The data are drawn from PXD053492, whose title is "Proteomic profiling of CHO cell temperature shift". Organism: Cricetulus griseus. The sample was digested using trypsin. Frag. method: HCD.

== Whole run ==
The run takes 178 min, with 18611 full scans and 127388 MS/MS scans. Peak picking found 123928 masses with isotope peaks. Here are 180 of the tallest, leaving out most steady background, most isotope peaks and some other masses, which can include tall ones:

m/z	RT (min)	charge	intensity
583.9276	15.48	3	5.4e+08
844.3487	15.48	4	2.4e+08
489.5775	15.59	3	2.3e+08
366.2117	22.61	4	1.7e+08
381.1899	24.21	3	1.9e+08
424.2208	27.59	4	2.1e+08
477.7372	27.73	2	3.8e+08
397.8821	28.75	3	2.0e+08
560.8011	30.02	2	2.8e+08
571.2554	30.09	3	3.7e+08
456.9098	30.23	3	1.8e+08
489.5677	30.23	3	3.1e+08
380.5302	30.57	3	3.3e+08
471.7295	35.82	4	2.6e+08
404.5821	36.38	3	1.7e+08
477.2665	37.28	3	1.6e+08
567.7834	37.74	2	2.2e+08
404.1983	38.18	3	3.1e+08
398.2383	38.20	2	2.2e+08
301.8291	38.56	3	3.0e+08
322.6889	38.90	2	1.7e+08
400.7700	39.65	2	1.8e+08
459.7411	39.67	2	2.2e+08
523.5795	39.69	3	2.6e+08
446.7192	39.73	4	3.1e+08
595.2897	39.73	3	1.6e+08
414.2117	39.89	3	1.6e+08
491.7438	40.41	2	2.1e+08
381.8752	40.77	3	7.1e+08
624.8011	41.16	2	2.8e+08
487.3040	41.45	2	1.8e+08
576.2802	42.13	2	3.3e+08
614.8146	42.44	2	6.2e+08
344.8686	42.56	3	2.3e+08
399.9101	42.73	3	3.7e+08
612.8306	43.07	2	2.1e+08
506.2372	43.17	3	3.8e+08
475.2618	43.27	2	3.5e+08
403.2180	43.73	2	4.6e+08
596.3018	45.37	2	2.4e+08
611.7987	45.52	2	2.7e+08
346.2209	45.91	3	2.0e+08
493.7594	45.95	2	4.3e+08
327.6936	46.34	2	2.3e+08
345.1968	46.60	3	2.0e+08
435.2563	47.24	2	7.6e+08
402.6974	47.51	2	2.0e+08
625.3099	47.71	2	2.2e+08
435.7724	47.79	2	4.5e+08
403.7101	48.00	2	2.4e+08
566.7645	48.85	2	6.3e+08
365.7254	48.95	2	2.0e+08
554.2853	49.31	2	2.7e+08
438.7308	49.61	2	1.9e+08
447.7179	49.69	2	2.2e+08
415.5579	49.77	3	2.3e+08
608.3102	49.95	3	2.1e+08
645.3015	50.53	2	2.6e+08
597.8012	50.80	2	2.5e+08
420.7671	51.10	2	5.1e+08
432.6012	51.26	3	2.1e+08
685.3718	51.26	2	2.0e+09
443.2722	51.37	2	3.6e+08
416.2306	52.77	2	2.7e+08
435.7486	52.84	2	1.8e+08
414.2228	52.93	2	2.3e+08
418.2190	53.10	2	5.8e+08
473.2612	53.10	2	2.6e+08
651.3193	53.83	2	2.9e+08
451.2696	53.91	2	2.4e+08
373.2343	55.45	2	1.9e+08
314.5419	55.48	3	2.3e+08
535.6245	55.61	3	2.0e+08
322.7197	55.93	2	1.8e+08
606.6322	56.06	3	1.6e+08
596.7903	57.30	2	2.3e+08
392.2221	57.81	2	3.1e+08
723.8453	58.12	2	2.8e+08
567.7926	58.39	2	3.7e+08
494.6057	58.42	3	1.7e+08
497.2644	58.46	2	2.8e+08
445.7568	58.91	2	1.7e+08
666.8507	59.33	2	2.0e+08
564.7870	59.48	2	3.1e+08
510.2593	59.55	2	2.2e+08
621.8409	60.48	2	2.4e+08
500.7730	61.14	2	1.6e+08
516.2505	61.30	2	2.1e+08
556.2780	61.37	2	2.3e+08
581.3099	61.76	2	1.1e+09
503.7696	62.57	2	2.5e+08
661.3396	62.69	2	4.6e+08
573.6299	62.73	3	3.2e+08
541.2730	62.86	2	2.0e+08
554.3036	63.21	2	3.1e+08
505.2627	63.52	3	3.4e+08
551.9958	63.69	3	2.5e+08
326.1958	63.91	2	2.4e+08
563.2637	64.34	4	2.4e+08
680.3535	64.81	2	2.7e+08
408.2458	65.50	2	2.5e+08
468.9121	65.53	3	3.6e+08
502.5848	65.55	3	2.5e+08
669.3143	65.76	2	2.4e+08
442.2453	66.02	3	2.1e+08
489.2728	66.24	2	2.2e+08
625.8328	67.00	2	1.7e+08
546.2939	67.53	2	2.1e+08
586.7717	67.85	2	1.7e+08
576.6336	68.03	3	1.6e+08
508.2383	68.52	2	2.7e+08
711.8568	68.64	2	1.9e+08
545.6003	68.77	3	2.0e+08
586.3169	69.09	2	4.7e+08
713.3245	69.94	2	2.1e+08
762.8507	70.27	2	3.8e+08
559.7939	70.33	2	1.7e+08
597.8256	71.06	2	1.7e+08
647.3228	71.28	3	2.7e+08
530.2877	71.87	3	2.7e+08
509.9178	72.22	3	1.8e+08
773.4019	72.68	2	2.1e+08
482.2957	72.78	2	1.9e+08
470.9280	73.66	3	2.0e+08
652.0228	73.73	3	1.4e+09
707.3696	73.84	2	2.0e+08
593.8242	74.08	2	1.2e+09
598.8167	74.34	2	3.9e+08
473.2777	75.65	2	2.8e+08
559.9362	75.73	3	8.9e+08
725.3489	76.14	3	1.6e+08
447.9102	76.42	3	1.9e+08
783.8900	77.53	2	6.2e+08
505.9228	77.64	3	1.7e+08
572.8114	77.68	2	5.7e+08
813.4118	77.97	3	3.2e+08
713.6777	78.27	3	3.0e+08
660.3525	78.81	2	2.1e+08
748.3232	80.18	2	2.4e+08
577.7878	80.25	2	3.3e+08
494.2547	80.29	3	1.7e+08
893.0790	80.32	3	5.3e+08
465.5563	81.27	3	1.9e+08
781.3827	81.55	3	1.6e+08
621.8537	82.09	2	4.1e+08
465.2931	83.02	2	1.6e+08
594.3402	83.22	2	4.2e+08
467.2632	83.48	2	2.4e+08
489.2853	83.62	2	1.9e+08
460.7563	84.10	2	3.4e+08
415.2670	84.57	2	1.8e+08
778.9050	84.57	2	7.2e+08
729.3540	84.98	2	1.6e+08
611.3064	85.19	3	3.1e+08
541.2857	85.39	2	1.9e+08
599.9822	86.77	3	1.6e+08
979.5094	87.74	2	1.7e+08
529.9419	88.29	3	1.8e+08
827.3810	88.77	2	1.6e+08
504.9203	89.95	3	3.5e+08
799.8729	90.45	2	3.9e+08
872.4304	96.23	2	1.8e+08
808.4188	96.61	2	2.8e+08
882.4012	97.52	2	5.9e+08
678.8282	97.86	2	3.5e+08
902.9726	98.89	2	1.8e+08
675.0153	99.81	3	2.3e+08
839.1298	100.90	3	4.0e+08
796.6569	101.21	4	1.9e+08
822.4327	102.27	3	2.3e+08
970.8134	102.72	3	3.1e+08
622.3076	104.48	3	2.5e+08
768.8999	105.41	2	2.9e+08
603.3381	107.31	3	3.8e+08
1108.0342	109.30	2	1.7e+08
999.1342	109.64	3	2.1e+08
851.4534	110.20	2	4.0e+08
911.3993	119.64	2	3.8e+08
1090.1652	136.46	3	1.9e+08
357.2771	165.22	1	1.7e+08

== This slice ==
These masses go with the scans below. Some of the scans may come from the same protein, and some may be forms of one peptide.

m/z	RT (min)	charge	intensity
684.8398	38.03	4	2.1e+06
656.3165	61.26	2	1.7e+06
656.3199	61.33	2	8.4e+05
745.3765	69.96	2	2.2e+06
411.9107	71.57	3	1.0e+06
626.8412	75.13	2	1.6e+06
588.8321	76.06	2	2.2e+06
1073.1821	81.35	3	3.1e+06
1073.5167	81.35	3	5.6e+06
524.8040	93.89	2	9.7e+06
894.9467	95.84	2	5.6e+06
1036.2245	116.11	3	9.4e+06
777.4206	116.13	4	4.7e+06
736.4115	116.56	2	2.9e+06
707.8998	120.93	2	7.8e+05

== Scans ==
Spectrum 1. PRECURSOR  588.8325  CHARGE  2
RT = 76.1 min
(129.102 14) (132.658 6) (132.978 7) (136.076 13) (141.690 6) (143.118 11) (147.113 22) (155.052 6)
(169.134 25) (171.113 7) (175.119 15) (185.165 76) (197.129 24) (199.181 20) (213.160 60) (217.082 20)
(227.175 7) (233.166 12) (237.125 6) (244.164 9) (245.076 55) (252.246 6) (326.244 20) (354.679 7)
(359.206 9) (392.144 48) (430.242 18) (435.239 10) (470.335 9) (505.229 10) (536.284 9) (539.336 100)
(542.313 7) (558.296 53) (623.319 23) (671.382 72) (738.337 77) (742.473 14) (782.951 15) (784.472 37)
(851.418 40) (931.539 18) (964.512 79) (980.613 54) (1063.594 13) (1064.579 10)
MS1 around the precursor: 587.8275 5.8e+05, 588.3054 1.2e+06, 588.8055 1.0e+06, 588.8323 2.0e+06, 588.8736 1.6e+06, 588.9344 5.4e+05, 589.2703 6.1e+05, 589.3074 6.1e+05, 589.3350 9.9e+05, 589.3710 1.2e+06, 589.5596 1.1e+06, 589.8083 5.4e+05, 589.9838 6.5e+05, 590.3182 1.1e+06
Likeliest peptide: IVLIDSTPYR
Probability: 99%
Other contenders: none
From: 40S ribosomal protein S8 (Rps8, A0A8C2QPQ2)
Ions assigned:
- 964.512: y8
- 738.337: y6
- 185.165: a2
- 213.160: b2
- 851.418: y7
- 623.319: y5
- 326.244: b3
- 175.119: y1
- 1063.594: y9
- 136.076: immonium Y
- 435.239: y3
- 536.284: y4

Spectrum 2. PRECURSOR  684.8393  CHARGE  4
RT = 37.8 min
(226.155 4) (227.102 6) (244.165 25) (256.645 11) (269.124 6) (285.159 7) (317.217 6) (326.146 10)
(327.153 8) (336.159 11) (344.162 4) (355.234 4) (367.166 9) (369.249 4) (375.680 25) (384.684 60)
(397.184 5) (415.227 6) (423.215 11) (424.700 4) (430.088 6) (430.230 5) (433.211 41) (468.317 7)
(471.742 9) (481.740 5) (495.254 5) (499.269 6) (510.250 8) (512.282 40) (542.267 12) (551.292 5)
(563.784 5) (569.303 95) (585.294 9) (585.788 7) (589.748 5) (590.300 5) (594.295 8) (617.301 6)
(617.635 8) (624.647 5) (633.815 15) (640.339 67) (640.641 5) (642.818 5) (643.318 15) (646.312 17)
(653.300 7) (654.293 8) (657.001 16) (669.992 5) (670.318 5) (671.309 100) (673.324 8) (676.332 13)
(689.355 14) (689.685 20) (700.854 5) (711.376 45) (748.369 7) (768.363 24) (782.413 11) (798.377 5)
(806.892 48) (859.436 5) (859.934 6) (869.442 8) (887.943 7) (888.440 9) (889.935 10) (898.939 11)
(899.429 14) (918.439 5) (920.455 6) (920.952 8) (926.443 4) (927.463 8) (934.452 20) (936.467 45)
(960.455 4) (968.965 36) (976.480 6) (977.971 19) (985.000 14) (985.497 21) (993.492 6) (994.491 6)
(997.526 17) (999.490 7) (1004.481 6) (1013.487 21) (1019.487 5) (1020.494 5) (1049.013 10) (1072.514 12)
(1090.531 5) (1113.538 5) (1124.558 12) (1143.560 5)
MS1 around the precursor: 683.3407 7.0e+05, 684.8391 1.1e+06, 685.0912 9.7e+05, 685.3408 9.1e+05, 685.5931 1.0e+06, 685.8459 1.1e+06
Likeliest peptide: QRQEEPPPGPQRPDPSASAAAGPGNPK
Probability: 99%
Other contenders: none
From: Telomerase RNA component interacting RNase (Trir, A0A3L7HZL9)
Ions assigned:
- 671.309: b5
- 569.303: y6
- 640.339: y7
- 384.684: b6++
- 806.892: b14++
- 711.376: y8
- 936.467: y20++
- 433.211: b7++
- 512.282: y5
- 968.965: b18-H2O++
- 375.680: b6-H2O++
- 244.165: y2
- 768.363: b6
- 1013.487: b19++
- 985.497: y21++ isotope
- 689.685: y22+++ isotope
- 934.452: b17++
- 977.971: b18++
- 657.001: y21+++
- 643.318: a5
- 985.000: y21++
- 689.355: y22+++
- 542.267: b4
- 1124.558: y13
- 256.645: y5++
- 898.939: b16++
- 782.413: y9
- 336.159: b5++
- 1049.013: b20++
- 889.935: b16-H2O++
- 326.146: GPGN internal
- 888.440: y19++ isotope
- 594.295: PQRPD internal
- 510.250: b9++
- 327.153: b5-H2O++
- 927.463: y20-H2O++
- 869.442: y10
- 887.943: y19++
- 653.300: b5-H2O
- 285.159: y6++
- 269.124: PGN internal
- 227.102: EP internal
- 415.227: y4
- 1004.481: b19-H2O++
- 859.934: y18++ isotope
- 976.480: y21-NH3++
- 1020.494: b9 isotope
- 798.377: b14-NH3++
- 700.854: b12++
- 481.740: b8++
- 1019.487: b9
- 859.436: y18++
- 495.254: y5-NH3
- 624.647: y20+++
- 424.700: b7-NH3++
- 226.155: y2-H2O

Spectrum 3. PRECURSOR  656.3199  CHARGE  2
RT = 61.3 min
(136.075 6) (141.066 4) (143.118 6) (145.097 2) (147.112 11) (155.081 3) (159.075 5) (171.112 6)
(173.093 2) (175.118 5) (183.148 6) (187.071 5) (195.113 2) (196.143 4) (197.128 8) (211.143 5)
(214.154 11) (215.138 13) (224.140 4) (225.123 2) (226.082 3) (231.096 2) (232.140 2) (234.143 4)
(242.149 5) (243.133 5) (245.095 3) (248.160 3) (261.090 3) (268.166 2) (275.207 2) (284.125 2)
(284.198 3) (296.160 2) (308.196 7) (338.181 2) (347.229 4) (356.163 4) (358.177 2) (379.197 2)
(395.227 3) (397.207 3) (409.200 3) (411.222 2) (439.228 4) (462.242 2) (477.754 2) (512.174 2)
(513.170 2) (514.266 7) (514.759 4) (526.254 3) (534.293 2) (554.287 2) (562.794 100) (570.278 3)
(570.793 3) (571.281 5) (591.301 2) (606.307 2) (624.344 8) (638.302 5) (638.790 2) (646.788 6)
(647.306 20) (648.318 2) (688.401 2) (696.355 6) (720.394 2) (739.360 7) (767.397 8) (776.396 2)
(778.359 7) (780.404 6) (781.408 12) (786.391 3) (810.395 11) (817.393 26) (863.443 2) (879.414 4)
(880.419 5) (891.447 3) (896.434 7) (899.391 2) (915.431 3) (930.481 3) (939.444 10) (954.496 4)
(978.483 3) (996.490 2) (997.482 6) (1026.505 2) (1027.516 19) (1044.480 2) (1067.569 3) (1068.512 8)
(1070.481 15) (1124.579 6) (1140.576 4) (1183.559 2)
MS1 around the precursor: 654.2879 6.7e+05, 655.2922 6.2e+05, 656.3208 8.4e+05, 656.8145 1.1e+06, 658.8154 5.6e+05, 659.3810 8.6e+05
Likeliest peptide: QLMEATNEFTK
Probability: 90%
Other contenders: none
From: Coiled-coil domain-containing protein 90B, mitochondrial isoform X1 (Ccdc90b, A0A9J7FM56)
Ions assigned:
- 647.306: parent-H2O++
- 1070.481: y9
- 147.112: y1
- 810.395: y7
- 214.154: a2
- 939.444: y8
- 739.360: y6
- 242.149: b2
- 224.140: b2-H2O
- 356.163: b3-NH3
- 248.160: y2
- 395.227: y3
- 225.123: b2-NH3
- 899.391: b8-H2O
- 1183.559: y10

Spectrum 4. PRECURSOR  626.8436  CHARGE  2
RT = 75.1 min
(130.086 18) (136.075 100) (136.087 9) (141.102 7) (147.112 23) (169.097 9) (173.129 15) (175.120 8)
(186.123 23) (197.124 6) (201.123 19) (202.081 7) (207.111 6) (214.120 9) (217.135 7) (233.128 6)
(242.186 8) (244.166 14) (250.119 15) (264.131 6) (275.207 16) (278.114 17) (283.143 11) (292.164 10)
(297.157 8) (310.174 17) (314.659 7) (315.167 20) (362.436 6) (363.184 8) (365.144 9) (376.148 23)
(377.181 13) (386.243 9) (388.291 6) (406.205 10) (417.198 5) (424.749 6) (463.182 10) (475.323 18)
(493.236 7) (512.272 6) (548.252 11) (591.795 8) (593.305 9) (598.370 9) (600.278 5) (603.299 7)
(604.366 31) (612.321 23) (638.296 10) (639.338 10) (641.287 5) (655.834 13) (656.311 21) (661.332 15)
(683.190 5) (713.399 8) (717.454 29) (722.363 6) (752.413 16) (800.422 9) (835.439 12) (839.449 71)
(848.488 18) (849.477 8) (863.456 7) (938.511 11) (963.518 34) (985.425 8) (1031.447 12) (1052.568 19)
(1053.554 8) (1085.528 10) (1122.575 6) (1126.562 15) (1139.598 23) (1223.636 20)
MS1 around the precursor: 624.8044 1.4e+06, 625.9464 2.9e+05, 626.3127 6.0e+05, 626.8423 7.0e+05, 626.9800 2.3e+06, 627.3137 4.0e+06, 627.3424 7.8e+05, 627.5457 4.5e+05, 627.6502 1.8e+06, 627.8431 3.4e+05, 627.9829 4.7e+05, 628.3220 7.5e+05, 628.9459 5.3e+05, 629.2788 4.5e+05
Likeliest peptide: LSNVSLDTIYK
Probability: 99%
Other contenders: none
From: Coiled-coil domain-containing protein 90B, mitochondrial isoform X1 (Ccdc90b, A0A9J7FM56)
Ions assigned:
- 136.075: immonium Y
- 839.449: y7
- 1139.598: y10
- 147.112: y1
- 315.167: b3
- 201.123: b2
- 1052.568: y9
- 130.086: y1-NH3
- 310.174: y2
- 752.413: y6
- 173.129: a2
- 938.511: y8
- 639.338: y5
- 297.157: b3-H2O
- 1122.575: y10-NH3
- 417.198: SLDT internal
Apparently also in the isolation window: YKNYSPYDMLESIKK (3+), giving y2 275.207, b2 292.164, y3 388.291, b3 406.205, y4 475.323, y5 604.366, y6 717.454, y7 848.488, y8 963.518, b8 1031.447, y10 1223.636

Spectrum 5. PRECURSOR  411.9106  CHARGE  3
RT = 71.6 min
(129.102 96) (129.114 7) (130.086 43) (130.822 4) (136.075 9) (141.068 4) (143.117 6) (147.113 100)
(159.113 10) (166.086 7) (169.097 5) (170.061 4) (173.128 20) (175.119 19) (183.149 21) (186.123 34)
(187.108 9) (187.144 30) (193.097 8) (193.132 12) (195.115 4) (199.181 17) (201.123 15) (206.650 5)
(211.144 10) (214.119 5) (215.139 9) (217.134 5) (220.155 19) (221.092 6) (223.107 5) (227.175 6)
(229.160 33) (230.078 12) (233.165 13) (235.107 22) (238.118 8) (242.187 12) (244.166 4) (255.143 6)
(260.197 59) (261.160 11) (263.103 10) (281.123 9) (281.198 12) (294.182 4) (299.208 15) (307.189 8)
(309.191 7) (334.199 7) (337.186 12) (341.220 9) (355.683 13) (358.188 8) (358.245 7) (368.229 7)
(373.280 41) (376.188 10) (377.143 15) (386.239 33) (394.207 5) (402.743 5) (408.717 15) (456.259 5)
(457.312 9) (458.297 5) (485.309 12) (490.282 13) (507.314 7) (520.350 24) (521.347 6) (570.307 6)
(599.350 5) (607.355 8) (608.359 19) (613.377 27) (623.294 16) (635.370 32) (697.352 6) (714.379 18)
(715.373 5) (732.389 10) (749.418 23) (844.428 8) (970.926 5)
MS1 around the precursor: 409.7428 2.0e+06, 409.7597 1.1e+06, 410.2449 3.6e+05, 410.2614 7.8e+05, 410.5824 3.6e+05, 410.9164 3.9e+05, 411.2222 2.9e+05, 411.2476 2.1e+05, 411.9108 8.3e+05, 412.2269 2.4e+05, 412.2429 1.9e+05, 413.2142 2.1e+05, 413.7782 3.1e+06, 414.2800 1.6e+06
Likeliest peptide: GKISVNDFIIK
Probability: 99%
Other contenders: none
From: Acetyltransferase component of pyruvate dehydrogenase complex (Dlat, G3H2H5)
Ions assigned:
- 147.113: y1
- 129.102: y1-H2O
- 260.197: y2
- 130.086: y1-NH3
- 373.280: y3
- 186.123: b2
- 386.239: b4
- 635.370: y5
- 187.144: y3++
- 520.350: y4
- 749.418: y6
- 235.107: DF-CO internal
- 173.128: IS-CO internal
- 714.379: b7
- 199.181: II-CO internal
- 201.123: IS internal
- 377.143: NDF internal
- 299.208: b3
- 233.165: FI-CO internal
- 230.078: ND internal
- 485.309: b5
- 281.198: b3-H2O
- 242.187: y2-H2O
- 261.160: FI internal
- 263.103: DF internal
- 376.188: DFI internal
- 159.113: SV-CO internal
- 732.389: y6-NH3
- 187.108: SV internal
- 457.312: a5
- 368.229: b4-H2O
- 358.245: a4
- 697.352: b7-NH3
- 227.175: II internal
- 599.350: b6
- 214.119: VN internal
- 169.097: b2-NH3

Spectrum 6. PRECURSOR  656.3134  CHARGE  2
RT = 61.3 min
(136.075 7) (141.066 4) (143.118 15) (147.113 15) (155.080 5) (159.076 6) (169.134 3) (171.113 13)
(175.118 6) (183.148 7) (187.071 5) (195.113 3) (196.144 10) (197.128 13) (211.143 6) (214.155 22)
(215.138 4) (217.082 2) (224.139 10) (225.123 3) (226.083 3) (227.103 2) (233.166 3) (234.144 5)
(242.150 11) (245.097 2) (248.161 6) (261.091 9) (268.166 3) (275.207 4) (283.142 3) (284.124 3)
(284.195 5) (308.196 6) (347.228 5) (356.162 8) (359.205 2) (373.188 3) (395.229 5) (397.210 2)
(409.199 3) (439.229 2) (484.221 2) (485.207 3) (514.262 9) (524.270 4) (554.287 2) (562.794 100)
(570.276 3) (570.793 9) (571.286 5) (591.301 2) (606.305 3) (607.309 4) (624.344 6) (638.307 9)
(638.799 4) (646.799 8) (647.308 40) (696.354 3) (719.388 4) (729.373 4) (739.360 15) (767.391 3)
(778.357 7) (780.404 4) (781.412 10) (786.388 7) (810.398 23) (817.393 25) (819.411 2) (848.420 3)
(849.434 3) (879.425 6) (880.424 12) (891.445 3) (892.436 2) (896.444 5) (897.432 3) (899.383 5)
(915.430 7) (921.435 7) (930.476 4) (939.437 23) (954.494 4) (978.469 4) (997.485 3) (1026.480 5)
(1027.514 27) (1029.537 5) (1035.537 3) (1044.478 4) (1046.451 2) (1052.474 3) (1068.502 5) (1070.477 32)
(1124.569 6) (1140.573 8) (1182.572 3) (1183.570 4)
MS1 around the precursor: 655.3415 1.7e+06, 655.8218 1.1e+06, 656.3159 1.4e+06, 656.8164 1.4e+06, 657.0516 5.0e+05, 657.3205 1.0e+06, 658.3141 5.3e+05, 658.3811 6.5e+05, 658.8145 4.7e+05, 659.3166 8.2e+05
Same precursor as scan 3 and at about the same time. Shared peaks include that scan's y1, y2, y3, y6, y7, y8, y9 and y10.
Likeliest peptide: QLMEATNEFTK
Probability: 99%
Other contenders: none
From: Coiled-coil domain-containing protein 90B, mitochondrial isoform X1 (Ccdc90b, A0A9J7FM56)
Ions assigned:
- 647.308: parent-H2O++
- 1070.477: y9
- 810.398: y7
- 939.437: y8
- 214.155: a2
- 147.113: y1
- 739.360: y6
- 242.150: b2
- 224.139: b2-H2O
- 638.307: y5
- 356.162: b3-NH3
- 921.435: y8-H2O
- 248.161: y2
- 899.383: b8-H2O
- 395.229: y3
- 524.270: y4
- 1183.570: y10
- 225.123: b2-NH3
- 1052.474: y9-H2O
- 485.207: b4-NH3
- 373.188: b3
- 1046.451: b9-H2O
- 484.221: b4-H2O
Apparently also in the isolation window: AVLFC[Carbamidomethyl]LSEDKK (2+), giving b2 171.113, y2 275.207, b3 284.195, y5 606.305, y6 719.388, y7 879.425

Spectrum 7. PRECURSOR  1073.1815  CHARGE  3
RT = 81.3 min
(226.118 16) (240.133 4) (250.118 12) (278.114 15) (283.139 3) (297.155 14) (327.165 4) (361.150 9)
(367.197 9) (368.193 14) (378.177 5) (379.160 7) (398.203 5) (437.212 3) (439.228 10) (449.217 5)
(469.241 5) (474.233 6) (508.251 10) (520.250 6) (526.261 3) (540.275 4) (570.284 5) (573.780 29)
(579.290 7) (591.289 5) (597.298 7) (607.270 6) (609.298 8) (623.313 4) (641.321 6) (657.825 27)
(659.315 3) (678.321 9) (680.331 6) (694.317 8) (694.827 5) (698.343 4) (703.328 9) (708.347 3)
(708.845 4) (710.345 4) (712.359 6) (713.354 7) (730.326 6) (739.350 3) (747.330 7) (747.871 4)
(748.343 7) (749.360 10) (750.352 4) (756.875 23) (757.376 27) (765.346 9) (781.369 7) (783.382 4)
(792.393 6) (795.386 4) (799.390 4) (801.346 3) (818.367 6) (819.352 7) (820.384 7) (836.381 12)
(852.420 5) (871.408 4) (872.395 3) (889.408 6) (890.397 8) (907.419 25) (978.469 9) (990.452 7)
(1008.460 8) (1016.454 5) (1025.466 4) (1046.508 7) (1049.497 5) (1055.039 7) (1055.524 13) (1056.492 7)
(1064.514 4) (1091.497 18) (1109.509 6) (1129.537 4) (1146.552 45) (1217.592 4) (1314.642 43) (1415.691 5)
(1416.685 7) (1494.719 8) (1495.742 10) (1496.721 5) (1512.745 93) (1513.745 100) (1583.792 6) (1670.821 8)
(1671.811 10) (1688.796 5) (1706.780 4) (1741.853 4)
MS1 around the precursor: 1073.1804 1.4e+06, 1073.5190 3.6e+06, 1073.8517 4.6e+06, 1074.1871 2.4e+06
Likeliest peptide: NYTLDSAAATTPQAAASAPTPAPAASAASAAAC[Carbamidomethyl]AK
Probability: 99%
Other contenders: none
From: Acetyltransferase component of pyruvate dehydrogenase complex (Dlat, G3H2H5)
Ions assigned:
- 1513.745: y17 isotope
- 1512.745: y17
- 1146.552: y13
- 1314.642: y15
- 573.780: y13++
- 757.376: y17++ isotope
- 657.825: y15++
- 907.419: b9
- 756.875: y17++
- 1091.497: b11-H2O
- 226.118: PQ internal
- 278.114: b2
- 368.193: PQAA internal
- 297.155: PQA internal
- 836.381: b8
- 250.118: a2
- 439.228: PQAAA internal
- 749.360: y8
- 1671.811: y19 isotope
- 367.197: APTP internal
- 361.150: b3-H2O
- 678.321: y7
- 765.346: b7
- 978.469: y11
- 1670.821: y19
- 609.298: y14++
- 1494.719: y17-H2O
- 1008.460: b10
- 379.160: b3
- 819.352: b8-NH3
- 1046.508: y24-NH3++
- 990.452: b10-H2O
- 1416.685: y16 isotope
- 747.330: b7-H2O
- 818.367: b8-H2O
- 889.408: b9-H2O
- 1583.792: y18
- 474.233: b4-H2O
- 607.270: b5
- 520.250: y5
- 792.393: y18++
- 1109.509: b11
- 469.241: PAASAA internal
- 591.289: y6
- 398.203: TPQA internal
- 1415.691: y16
- 449.217: y4
- 378.177: y3
- 1049.497: y12
- 1129.537: y13-NH3
- 1217.592: y14
- 240.133: APA internal
- 1741.853: y20
- 747.871: y17-H2O++
- 708.845: y16++ isotope
- 327.165: TPQ internal
- 783.382: y18-H2O++
- 526.261: PQAAAS internal
- 708.347: y16++

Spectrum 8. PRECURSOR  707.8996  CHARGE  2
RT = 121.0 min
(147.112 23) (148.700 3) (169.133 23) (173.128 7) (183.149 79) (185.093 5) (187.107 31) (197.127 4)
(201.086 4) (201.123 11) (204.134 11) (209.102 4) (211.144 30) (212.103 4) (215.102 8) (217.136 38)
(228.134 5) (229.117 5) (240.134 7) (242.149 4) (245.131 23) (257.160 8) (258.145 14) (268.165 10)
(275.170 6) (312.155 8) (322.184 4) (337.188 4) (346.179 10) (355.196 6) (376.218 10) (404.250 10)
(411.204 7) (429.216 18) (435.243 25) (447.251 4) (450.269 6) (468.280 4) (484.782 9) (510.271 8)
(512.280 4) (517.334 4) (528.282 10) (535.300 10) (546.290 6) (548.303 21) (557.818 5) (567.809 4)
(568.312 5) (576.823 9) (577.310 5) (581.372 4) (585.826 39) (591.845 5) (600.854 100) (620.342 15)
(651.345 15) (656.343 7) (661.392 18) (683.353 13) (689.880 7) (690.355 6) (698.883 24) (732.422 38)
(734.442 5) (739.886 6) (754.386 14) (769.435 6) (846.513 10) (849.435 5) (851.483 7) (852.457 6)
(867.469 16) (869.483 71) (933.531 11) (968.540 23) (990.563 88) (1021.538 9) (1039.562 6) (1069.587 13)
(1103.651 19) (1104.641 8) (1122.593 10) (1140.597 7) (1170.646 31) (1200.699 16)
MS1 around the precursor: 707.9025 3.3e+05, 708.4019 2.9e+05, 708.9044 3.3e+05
Likeliest peptide: DVPIGSIICITVGK
Probability: 99%
Other contenders: none
From: Acetyltransferase component of pyruvate dehydrogenase complex (Dlat, G3H2H5)
Ions assigned:
- 600.854: y12++
- 990.563: y10
- 187.107: a2
- 147.112: y1
- 1103.651: y11
- 1200.699: y12
- 620.342: y6
- 258.145: IGS internal
- 204.134: y2
- 846.513: y8
- 268.165: PIG internal
- 404.250: y4
- 215.102: b2
- 312.155: b3
- 240.134: IGS-H2O internal
- 355.196: PIGS internal
- 591.845: y12-H2O++
- 517.334: y5
- 468.280: PIGSI internal

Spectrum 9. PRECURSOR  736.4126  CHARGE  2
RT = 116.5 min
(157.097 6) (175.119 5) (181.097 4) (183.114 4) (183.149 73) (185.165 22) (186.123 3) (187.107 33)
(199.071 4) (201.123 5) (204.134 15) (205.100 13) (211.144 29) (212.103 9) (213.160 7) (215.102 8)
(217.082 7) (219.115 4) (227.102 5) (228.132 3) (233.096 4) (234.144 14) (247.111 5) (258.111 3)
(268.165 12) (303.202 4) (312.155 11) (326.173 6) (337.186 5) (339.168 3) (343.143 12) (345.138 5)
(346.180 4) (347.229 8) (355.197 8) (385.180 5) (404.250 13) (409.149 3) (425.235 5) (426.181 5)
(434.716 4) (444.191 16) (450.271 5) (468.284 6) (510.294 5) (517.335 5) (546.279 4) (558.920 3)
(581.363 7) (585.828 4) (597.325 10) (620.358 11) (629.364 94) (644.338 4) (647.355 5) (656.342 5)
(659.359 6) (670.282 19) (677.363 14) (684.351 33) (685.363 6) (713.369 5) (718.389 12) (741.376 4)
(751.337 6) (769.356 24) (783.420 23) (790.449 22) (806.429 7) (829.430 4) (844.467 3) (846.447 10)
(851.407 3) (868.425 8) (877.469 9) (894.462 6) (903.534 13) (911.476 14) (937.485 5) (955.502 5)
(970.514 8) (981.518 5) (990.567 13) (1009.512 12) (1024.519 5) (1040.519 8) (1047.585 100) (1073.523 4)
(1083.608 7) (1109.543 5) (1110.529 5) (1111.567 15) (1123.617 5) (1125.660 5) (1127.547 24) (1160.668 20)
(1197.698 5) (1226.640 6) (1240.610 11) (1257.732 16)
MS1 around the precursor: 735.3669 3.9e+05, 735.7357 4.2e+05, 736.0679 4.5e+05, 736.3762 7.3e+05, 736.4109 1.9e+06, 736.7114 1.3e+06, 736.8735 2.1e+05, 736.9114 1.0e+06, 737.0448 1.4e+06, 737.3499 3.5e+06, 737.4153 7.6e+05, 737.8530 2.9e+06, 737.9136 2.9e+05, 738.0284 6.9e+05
Against scan 8, the neutral mass is about 57.03 Da heavier. The peaks in common include that scan's b2, b3, y2, y4 and y5. Moved by the same mass: scan 8's y6 to 677.363, y8 to 903.534, y10 to 1047.585, y11 to 1160.668, y12 to 1257.732.
Likeliest peptide: DVPIGSIIC[Carbamidomethyl]ITVGK
Probability: 99%
Other contenders: none
From: Acetyltransferase component of pyruvate dehydrogenase complex (Dlat, G3H2H5)
Ions assigned:
- 1047.585: y10
- 629.364: y12++
- 187.107: a2
- 790.449: y7
- 1160.668: y11
- 1257.732: y12
- 204.134: y2
- 677.363: y6
- 404.250: y4
- 990.567: y9
- 903.534: y8
- 268.165: PIG internal
- 312.155: b3
- 620.358: y12-H2O++
- 355.197: PIGS internal
- 215.102: b2
- 581.363: PIGSII internal
- 468.284: PIGSI internal
- 659.359: y6-H2O
- 517.335: y5
- 425.235: b4
- 937.485: b9-H2O
- 303.202: y3
- 186.123: y2-H2O
Apparently also in the isolation window: LVPNMTPEVVSEQVSSYLSK (3+), giving b2 213.160, y2 234.144, y3 347.229, y4 510.294, y5 597.325, b6 656.342, y6 684.351, y7 783.420, y8 911.476, y9 1040.519

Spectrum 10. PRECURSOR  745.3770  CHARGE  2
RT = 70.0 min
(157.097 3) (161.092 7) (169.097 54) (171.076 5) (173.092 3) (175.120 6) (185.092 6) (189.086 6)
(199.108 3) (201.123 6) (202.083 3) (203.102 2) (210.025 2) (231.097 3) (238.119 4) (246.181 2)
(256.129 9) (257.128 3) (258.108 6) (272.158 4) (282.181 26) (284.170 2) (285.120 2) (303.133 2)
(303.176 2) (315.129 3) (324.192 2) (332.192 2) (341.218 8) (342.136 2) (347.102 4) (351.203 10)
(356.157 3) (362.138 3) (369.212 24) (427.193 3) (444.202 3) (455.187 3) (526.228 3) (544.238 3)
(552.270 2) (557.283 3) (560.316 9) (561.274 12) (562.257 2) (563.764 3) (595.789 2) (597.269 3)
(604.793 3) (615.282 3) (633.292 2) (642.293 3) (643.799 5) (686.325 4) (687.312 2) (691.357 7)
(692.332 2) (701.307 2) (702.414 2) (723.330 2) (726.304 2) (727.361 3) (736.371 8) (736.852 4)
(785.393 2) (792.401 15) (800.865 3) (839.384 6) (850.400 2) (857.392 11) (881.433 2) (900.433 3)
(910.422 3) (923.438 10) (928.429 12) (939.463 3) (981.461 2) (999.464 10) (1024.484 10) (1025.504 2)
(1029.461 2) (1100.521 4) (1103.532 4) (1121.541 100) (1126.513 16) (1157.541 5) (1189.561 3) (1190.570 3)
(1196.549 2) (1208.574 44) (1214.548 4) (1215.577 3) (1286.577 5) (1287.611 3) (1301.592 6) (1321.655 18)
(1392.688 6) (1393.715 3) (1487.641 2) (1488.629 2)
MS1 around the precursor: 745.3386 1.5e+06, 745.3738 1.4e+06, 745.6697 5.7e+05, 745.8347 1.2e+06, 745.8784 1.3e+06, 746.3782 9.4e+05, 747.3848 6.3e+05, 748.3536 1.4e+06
Likeliest peptide: PALSPTMTMGTVQR
Probability: 99%
Other contenders: none
From: Acetyltransferase component of pyruvate dehydrogenase complex (Dlat, G3H2H5)
Ions assigned:
- 1121.541: y10
- 169.097: b2
- 1208.574: y11
- 282.181: b3
- 369.212: b4
- 1321.655: y12
- 792.401: y7
- 561.274: y10++
- 1024.484: y9
- 351.203: b4-H2O
- 923.438: y8
- 560.316: y5
- 341.218: a4
- 736.371: parent-H2O++
- 691.357: y6
- 175.120: y1
- 1392.688: y13
- 201.123: LS internal
- 185.092: SP internal
- 272.158: ALS internal
- 1103.532: y10-H2O
- 604.793: y11++
- 199.108: PT internal
- 157.097: SP-CO internal
- 1190.570: y11-H2O
- 595.789: y11-H2O++
- 552.270: y10-H2O++
- 303.176: y2

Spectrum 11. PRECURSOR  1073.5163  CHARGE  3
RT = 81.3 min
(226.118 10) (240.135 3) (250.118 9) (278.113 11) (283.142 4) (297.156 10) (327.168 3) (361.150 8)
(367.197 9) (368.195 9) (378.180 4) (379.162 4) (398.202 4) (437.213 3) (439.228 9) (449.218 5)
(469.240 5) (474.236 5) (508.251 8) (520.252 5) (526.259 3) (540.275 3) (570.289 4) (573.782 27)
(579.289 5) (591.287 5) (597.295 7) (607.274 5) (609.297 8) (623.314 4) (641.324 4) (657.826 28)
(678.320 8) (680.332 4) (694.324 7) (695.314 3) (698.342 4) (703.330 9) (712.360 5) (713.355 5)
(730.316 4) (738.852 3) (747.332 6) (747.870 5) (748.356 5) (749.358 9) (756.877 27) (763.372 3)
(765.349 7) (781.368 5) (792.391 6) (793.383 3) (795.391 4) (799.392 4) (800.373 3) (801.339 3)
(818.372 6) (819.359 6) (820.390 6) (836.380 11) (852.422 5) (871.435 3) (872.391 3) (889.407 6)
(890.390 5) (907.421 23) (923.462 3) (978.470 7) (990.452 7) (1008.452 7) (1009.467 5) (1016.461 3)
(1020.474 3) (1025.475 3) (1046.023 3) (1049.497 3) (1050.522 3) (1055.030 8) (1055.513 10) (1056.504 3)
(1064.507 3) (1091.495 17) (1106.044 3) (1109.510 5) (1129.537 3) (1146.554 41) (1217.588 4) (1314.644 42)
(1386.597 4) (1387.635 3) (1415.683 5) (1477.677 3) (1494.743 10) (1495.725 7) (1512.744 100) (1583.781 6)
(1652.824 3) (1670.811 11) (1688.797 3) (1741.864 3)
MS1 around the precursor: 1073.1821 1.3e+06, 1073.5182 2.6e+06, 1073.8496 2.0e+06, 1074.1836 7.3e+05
Likeliest peptide: NYTLDSAAATTPQAAASAPTPAPAASAASAAAC[Carbamidomethyl]AK as its M+1 isotope
Probability: 90%
Other contenders: none
From: Acetyltransferase component of pyruvate dehydrogenase complex (Dlat, G3H2H5)
Ions assigned:
- 1512.744: y17
- 1314.644: y15
- 1146.554: y13
- 657.826: y15++
- 573.782: y13++
- 756.877: y17++
- 907.421: b9
- 1091.495: b11-H2O
- 278.113: b2
- 836.380: b8
- 1670.811: y19
- 297.156: PQA internal
- 226.118: PQ internal
- 1494.743: y17-H2O
- 368.195: PQAA internal
- 367.197: APTP internal
- 749.358: y8
- 250.118: a2
- 439.228: PQAAA internal
- 361.150: b3-H2O
- 1055.030: y24++
- 609.297: y14++
- 678.320: y7
- 978.470: y11
- 765.349: b7
- 1495.725: y17-NH3
- 1008.452: b10
- 990.452: b10-H2O
- 1583.781: y18
- 747.332: b7-H2O
- 792.391: y18++
- 819.359: b8-NH3
- 820.390: y9
- 818.372: b8-H2O
- 889.407: b9-H2O
- 474.236: b4-H2O
- 890.390: b9-NH3
- 747.870: y17-H2O++
- 748.356: y17-NH3++
- 1415.683: y16
- 469.240: PAASAA internal
- 591.287: y6
- 1109.510: b11
- 607.274: b5
- 449.218: y4
- 520.252: y5
- 398.202: TPQA internal
- 379.162: b3
- 378.180: y3
- 1217.588: y14
- 1046.023: y24-H2O++
- 1049.497: y12
- 1741.864: y20
- 1387.635: b14-H2O
- 526.259: PQAAAS internal
- 327.168: TPQ internal
- 240.135: APA internal
- 1688.797: b18-NH3
- 1129.537: y13-NH3
- 1652.824: y19-H2O
- 871.435: y20++

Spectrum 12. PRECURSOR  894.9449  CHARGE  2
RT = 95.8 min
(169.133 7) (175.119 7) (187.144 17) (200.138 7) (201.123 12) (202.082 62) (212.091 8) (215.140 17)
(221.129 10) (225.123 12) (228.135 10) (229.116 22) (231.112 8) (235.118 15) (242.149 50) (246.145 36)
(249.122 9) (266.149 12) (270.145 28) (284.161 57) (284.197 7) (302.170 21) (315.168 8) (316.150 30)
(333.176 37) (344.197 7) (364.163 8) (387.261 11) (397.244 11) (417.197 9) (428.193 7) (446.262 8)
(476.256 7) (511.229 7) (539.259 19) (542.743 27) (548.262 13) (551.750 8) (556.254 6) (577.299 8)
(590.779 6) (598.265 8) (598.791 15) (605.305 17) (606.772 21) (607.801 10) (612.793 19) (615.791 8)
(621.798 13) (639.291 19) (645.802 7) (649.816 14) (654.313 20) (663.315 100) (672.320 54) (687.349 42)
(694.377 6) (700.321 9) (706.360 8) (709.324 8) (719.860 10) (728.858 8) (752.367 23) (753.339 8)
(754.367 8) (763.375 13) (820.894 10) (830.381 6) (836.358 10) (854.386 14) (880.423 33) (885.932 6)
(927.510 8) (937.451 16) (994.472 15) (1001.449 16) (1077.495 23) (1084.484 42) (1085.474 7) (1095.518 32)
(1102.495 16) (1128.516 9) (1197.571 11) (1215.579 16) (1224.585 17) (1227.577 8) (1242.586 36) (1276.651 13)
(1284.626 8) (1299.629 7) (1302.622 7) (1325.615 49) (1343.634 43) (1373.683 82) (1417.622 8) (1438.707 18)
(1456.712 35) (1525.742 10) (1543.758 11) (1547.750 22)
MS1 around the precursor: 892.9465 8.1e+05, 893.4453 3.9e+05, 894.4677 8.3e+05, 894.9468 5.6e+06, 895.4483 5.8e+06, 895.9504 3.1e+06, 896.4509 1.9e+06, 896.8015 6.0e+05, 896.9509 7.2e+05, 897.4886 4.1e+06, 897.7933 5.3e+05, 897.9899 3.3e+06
Likeliest peptide: LQPHEFQGGTFTISNL
Probability: 99%
Other contenders: none
From: Acetyltransferase component of pyruvate dehydrogenase complex (Dlat, G3H2H5)
Ions assigned:
- 663.315: b12-H2O++
- 202.082: SN internal
- 284.161: TIS-H2O internal
- 672.320: b12++
- 242.149: b2
- 1325.615: b12-H2O
- 1343.634: b12
- 333.176: y3
- 246.145: y2
- 1242.586: b11
- 1456.712: b13
- 880.423: b7
- 1095.518: b10
- 316.150: y3-NH3
- 752.367: b6
- 1077.495: b10-H2O
- 229.116: y2-NH3
- 1547.750: y14
- 302.170: TIS internal
- 612.793: b11-H2O++
- 539.259: b10-H2O++
- 639.291: PHEFQ internal
- 1438.707: b13-H2O
- 605.305: b5
- 215.140: TI internal
- 1224.585: b11-H2O
- 187.144: TI-CO internal
- 937.451: b8
- 235.118: PH internal
- 994.472: b9
- 763.375: b14-H2O++
- 621.798: b11++
- 548.262: b10++
- 201.123: IS internal
- 225.123: b2-NH3
- 1543.758: b14
- 1525.742: b14-H2O
- 820.894: b15-NH3++
- 228.135: y2-H2O
- 719.860: b13-H2O++
- 221.129: TF-CO internal
- 249.122: TF internal
- 446.262: y4
- 364.163: PHE internal
- 315.168: y3-H2O
- 728.858: b13++
- 231.112: TF-H2O internal
- 511.229: PHEF internal
- 476.256: b4
- 694.377: y6
- 885.932: parent-H2O++

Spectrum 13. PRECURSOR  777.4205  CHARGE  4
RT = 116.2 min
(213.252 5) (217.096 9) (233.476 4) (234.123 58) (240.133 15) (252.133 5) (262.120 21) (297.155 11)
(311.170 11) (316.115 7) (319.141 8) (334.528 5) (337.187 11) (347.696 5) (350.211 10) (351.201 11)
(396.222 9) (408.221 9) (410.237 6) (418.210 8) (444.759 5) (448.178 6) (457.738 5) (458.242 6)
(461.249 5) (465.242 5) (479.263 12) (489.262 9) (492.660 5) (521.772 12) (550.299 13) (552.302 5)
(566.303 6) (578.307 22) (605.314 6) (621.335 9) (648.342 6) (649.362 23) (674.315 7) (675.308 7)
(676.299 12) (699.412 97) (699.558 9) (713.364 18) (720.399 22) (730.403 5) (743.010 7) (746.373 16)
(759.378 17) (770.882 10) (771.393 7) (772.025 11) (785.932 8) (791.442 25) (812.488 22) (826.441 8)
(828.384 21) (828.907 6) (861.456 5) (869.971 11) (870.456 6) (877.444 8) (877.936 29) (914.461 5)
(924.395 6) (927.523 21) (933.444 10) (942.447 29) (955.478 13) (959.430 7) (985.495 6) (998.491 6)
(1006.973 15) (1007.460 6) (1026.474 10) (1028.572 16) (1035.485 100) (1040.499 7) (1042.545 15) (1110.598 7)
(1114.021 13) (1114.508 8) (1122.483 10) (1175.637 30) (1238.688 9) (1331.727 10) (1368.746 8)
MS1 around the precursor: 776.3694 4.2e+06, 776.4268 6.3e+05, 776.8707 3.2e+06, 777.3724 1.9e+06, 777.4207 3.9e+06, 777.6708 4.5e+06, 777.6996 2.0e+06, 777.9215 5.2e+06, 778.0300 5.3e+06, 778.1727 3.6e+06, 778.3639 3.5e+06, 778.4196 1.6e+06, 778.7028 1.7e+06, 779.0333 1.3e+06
Likeliest peptide: AAPAPAAAVAPPGPSAAPAPAAGVFTDIPISNIR
Probability: 90%
Other contenders: none
From: Acetyltransferase component of pyruvate dehydrogenase complex (Dlat, G3H2H5)
Ions assigned:
- 699.412: y6
- 1175.637: y10
- 791.442: b10
- 812.488: y7
- 720.399: b9
- 927.523: y8
- 1028.572: y9
- 240.133: b3
- 550.299: b7
- 479.263: b6
- 869.971: y17++
- 311.170: b4
- 297.155: PAAG internal
- 337.187: APAP internal
- 350.211: y6++
- 1331.727: y12
- 396.222: PAAGV internal
- 408.221: b5
- 621.335: b8
- 785.932: y15++
- 1368.746: b17
- 410.237: PAAAV internal
- 252.133: PPG internal
- 461.249: b6-H2O
- 861.456: y17-NH3++
- 465.242: PAPAAG internal
Apparently also in the isolation window: NFGEEVDDDNLKELFSQFGK (3+), giving b2 262.120, b3 319.141, y3 351.201, b4 448.178, y6 713.364, y7 826.441

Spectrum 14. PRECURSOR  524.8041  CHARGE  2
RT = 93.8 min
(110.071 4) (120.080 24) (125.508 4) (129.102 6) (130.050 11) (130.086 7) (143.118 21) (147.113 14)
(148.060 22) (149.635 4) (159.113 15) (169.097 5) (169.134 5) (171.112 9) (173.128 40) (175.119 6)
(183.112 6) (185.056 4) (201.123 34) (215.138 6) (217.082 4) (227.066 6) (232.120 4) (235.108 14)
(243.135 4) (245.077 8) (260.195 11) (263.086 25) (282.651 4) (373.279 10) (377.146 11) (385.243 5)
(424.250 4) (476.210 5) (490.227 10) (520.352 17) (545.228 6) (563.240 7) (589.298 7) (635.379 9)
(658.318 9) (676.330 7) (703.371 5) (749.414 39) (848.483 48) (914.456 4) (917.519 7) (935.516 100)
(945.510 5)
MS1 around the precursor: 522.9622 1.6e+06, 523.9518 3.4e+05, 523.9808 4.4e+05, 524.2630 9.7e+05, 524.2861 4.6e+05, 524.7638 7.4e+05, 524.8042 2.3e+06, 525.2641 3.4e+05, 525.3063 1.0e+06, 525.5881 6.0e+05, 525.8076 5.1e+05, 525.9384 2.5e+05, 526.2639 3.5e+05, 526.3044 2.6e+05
Relative to scan 5, this peptide measures about 185.12 Da lighter. Shared peaks include that scan's y1, y2, y3, y4, y5 and y6. Shifted by that mass: scan 5's b4 to 201.123 (b2 here).
Likeliest peptide: ISVNDFIIK
Probability: 99%
Other contenders: none
From: Acetyltransferase component of pyruvate dehydrogenase complex (Dlat, G3H2H5)
Ions assigned:
- 935.516: y8
- 848.483: y7
- 173.128: a2
- 749.414: y6
- 201.123: b2
- 120.080: immonium F
- 520.352: y4
- 147.113: y1
- 377.146: NDF internal
- 260.195: y2
- 490.227: NDFI internal
- 373.279: y3
- 635.379: y5
- 658.318: b6-H2O
- 676.330: b6
- 130.086: y1-NH3
- 917.519: y8-H2O
- 129.102: y1-H2O
- 183.112: b2-H2O
- 476.210: VNDF internal

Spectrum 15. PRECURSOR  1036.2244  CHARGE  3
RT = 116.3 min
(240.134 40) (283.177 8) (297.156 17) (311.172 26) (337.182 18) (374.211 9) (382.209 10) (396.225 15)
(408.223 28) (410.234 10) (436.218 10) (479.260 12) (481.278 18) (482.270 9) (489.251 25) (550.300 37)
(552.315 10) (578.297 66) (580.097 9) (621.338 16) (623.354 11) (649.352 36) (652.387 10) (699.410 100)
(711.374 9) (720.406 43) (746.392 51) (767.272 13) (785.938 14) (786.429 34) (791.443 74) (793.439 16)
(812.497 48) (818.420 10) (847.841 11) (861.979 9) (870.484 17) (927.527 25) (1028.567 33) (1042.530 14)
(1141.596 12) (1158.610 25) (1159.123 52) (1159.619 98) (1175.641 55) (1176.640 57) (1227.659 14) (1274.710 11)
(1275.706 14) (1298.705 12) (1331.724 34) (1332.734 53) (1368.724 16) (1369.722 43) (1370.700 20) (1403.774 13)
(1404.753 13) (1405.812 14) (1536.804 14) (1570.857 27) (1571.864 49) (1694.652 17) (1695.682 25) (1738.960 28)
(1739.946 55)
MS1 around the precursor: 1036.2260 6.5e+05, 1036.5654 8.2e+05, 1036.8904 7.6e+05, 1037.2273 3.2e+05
Same neutral mass as scan 13, in a different charge state and at about the same time. The peaks in common include that scan's b17, y6, y7, y8, y9, y10, y12 and y15++.
Likeliest peptide: AAPAPAAAVAPPGPSAAPAPAAGVFTDIPISNIR
Probability: 99%
Other contenders: none
From: Acetyltransferase component of pyruvate dehydrogenase complex (Dlat, G3H2H5)
Ions assigned:
- 699.410: y6
- 791.443: b10
- 1176.640: y10 isotope
- 1175.641: y10
- 1332.734: y12 isotope
- 1571.864: y15 isotope
- 812.497: y7
- 720.406: b9
- 240.134: b3
- 550.300: b7
- 1331.724: y12
- 1028.567: y9
- 1738.960: y17
- 408.223: b5
- 1570.857: y15
- 311.172: b4
- 927.527: y8
- 1158.610: y24++
- 481.278: PAAAVA internal
- 870.484: b11-H2O
- 297.156: PAAG internal
- 621.338: b8
- 1368.724: b17
- 396.225: PAAGV internal
- 1275.706: y11 isotope
- 1536.804: b19
- 785.938: y15++
- 479.260: b6
- 1274.710: y11
- 436.218: PPGPS internal
- 283.177: a4

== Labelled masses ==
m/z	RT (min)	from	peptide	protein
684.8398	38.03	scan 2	QRQEEPPPGPQRPDPSASAAAGPGNPK	Trir
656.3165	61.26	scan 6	QLMEATNEFTK	Ccdc90b
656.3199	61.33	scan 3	QLMEATNEFTK	Ccdc90b
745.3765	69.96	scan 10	PALSPTMTMGTVQR	Dlat
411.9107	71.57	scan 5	GKISVNDFIIK	Dlat
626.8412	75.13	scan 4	LSNVSLDTIYK	Ccdc90b
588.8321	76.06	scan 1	IVLIDSTPYR	Rps8
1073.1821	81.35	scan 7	NYTLDSAAATTPQAAASAPTPAPAASAASAAAC[Carbamidomethyl]AK	Dlat
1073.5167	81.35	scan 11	NYTLDSAAATTPQAAASAPTPAPAASAASAAAC[Carbamidomethyl]AK as its M+1 isotope	Dlat
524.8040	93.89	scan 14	ISVNDFIIK	Dlat
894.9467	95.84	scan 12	LQPHEFQGGTFTISNL	Dlat
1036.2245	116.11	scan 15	AAPAPAAAVAPPGPSAAPAPAAGVFTDIPISNIR	Dlat
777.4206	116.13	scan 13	AAPAPAAAVAPPGPSAAPAPAAGVFTDIPISNIR	Dlat
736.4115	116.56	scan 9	DVPIGSIIC[Carbamidomethyl]ITVGK	Dlat
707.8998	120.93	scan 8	DVPIGSIICITVGK	Dlat

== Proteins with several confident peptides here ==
- Scans 3, 4 and 6: 2 peptides of Coiled-coil domain-containing protein 90B, mitochondrial isoform X1 (Ccdc90b, A0A9J7FM56). These scans cover residues 92-102 and 189-199 of its 258 residues.
- Scans 5, 7, 8, 9, 10, 11, 12, 13, 14 and 15: 7 peptides of Acetyltransferase component of pyruvate dehydrogenase complex (Dlat, G3H2H5). These scans cover residues 155-168, 177-211, 226-239, 395-428, 471-481 and 552-567 of its 646 residues.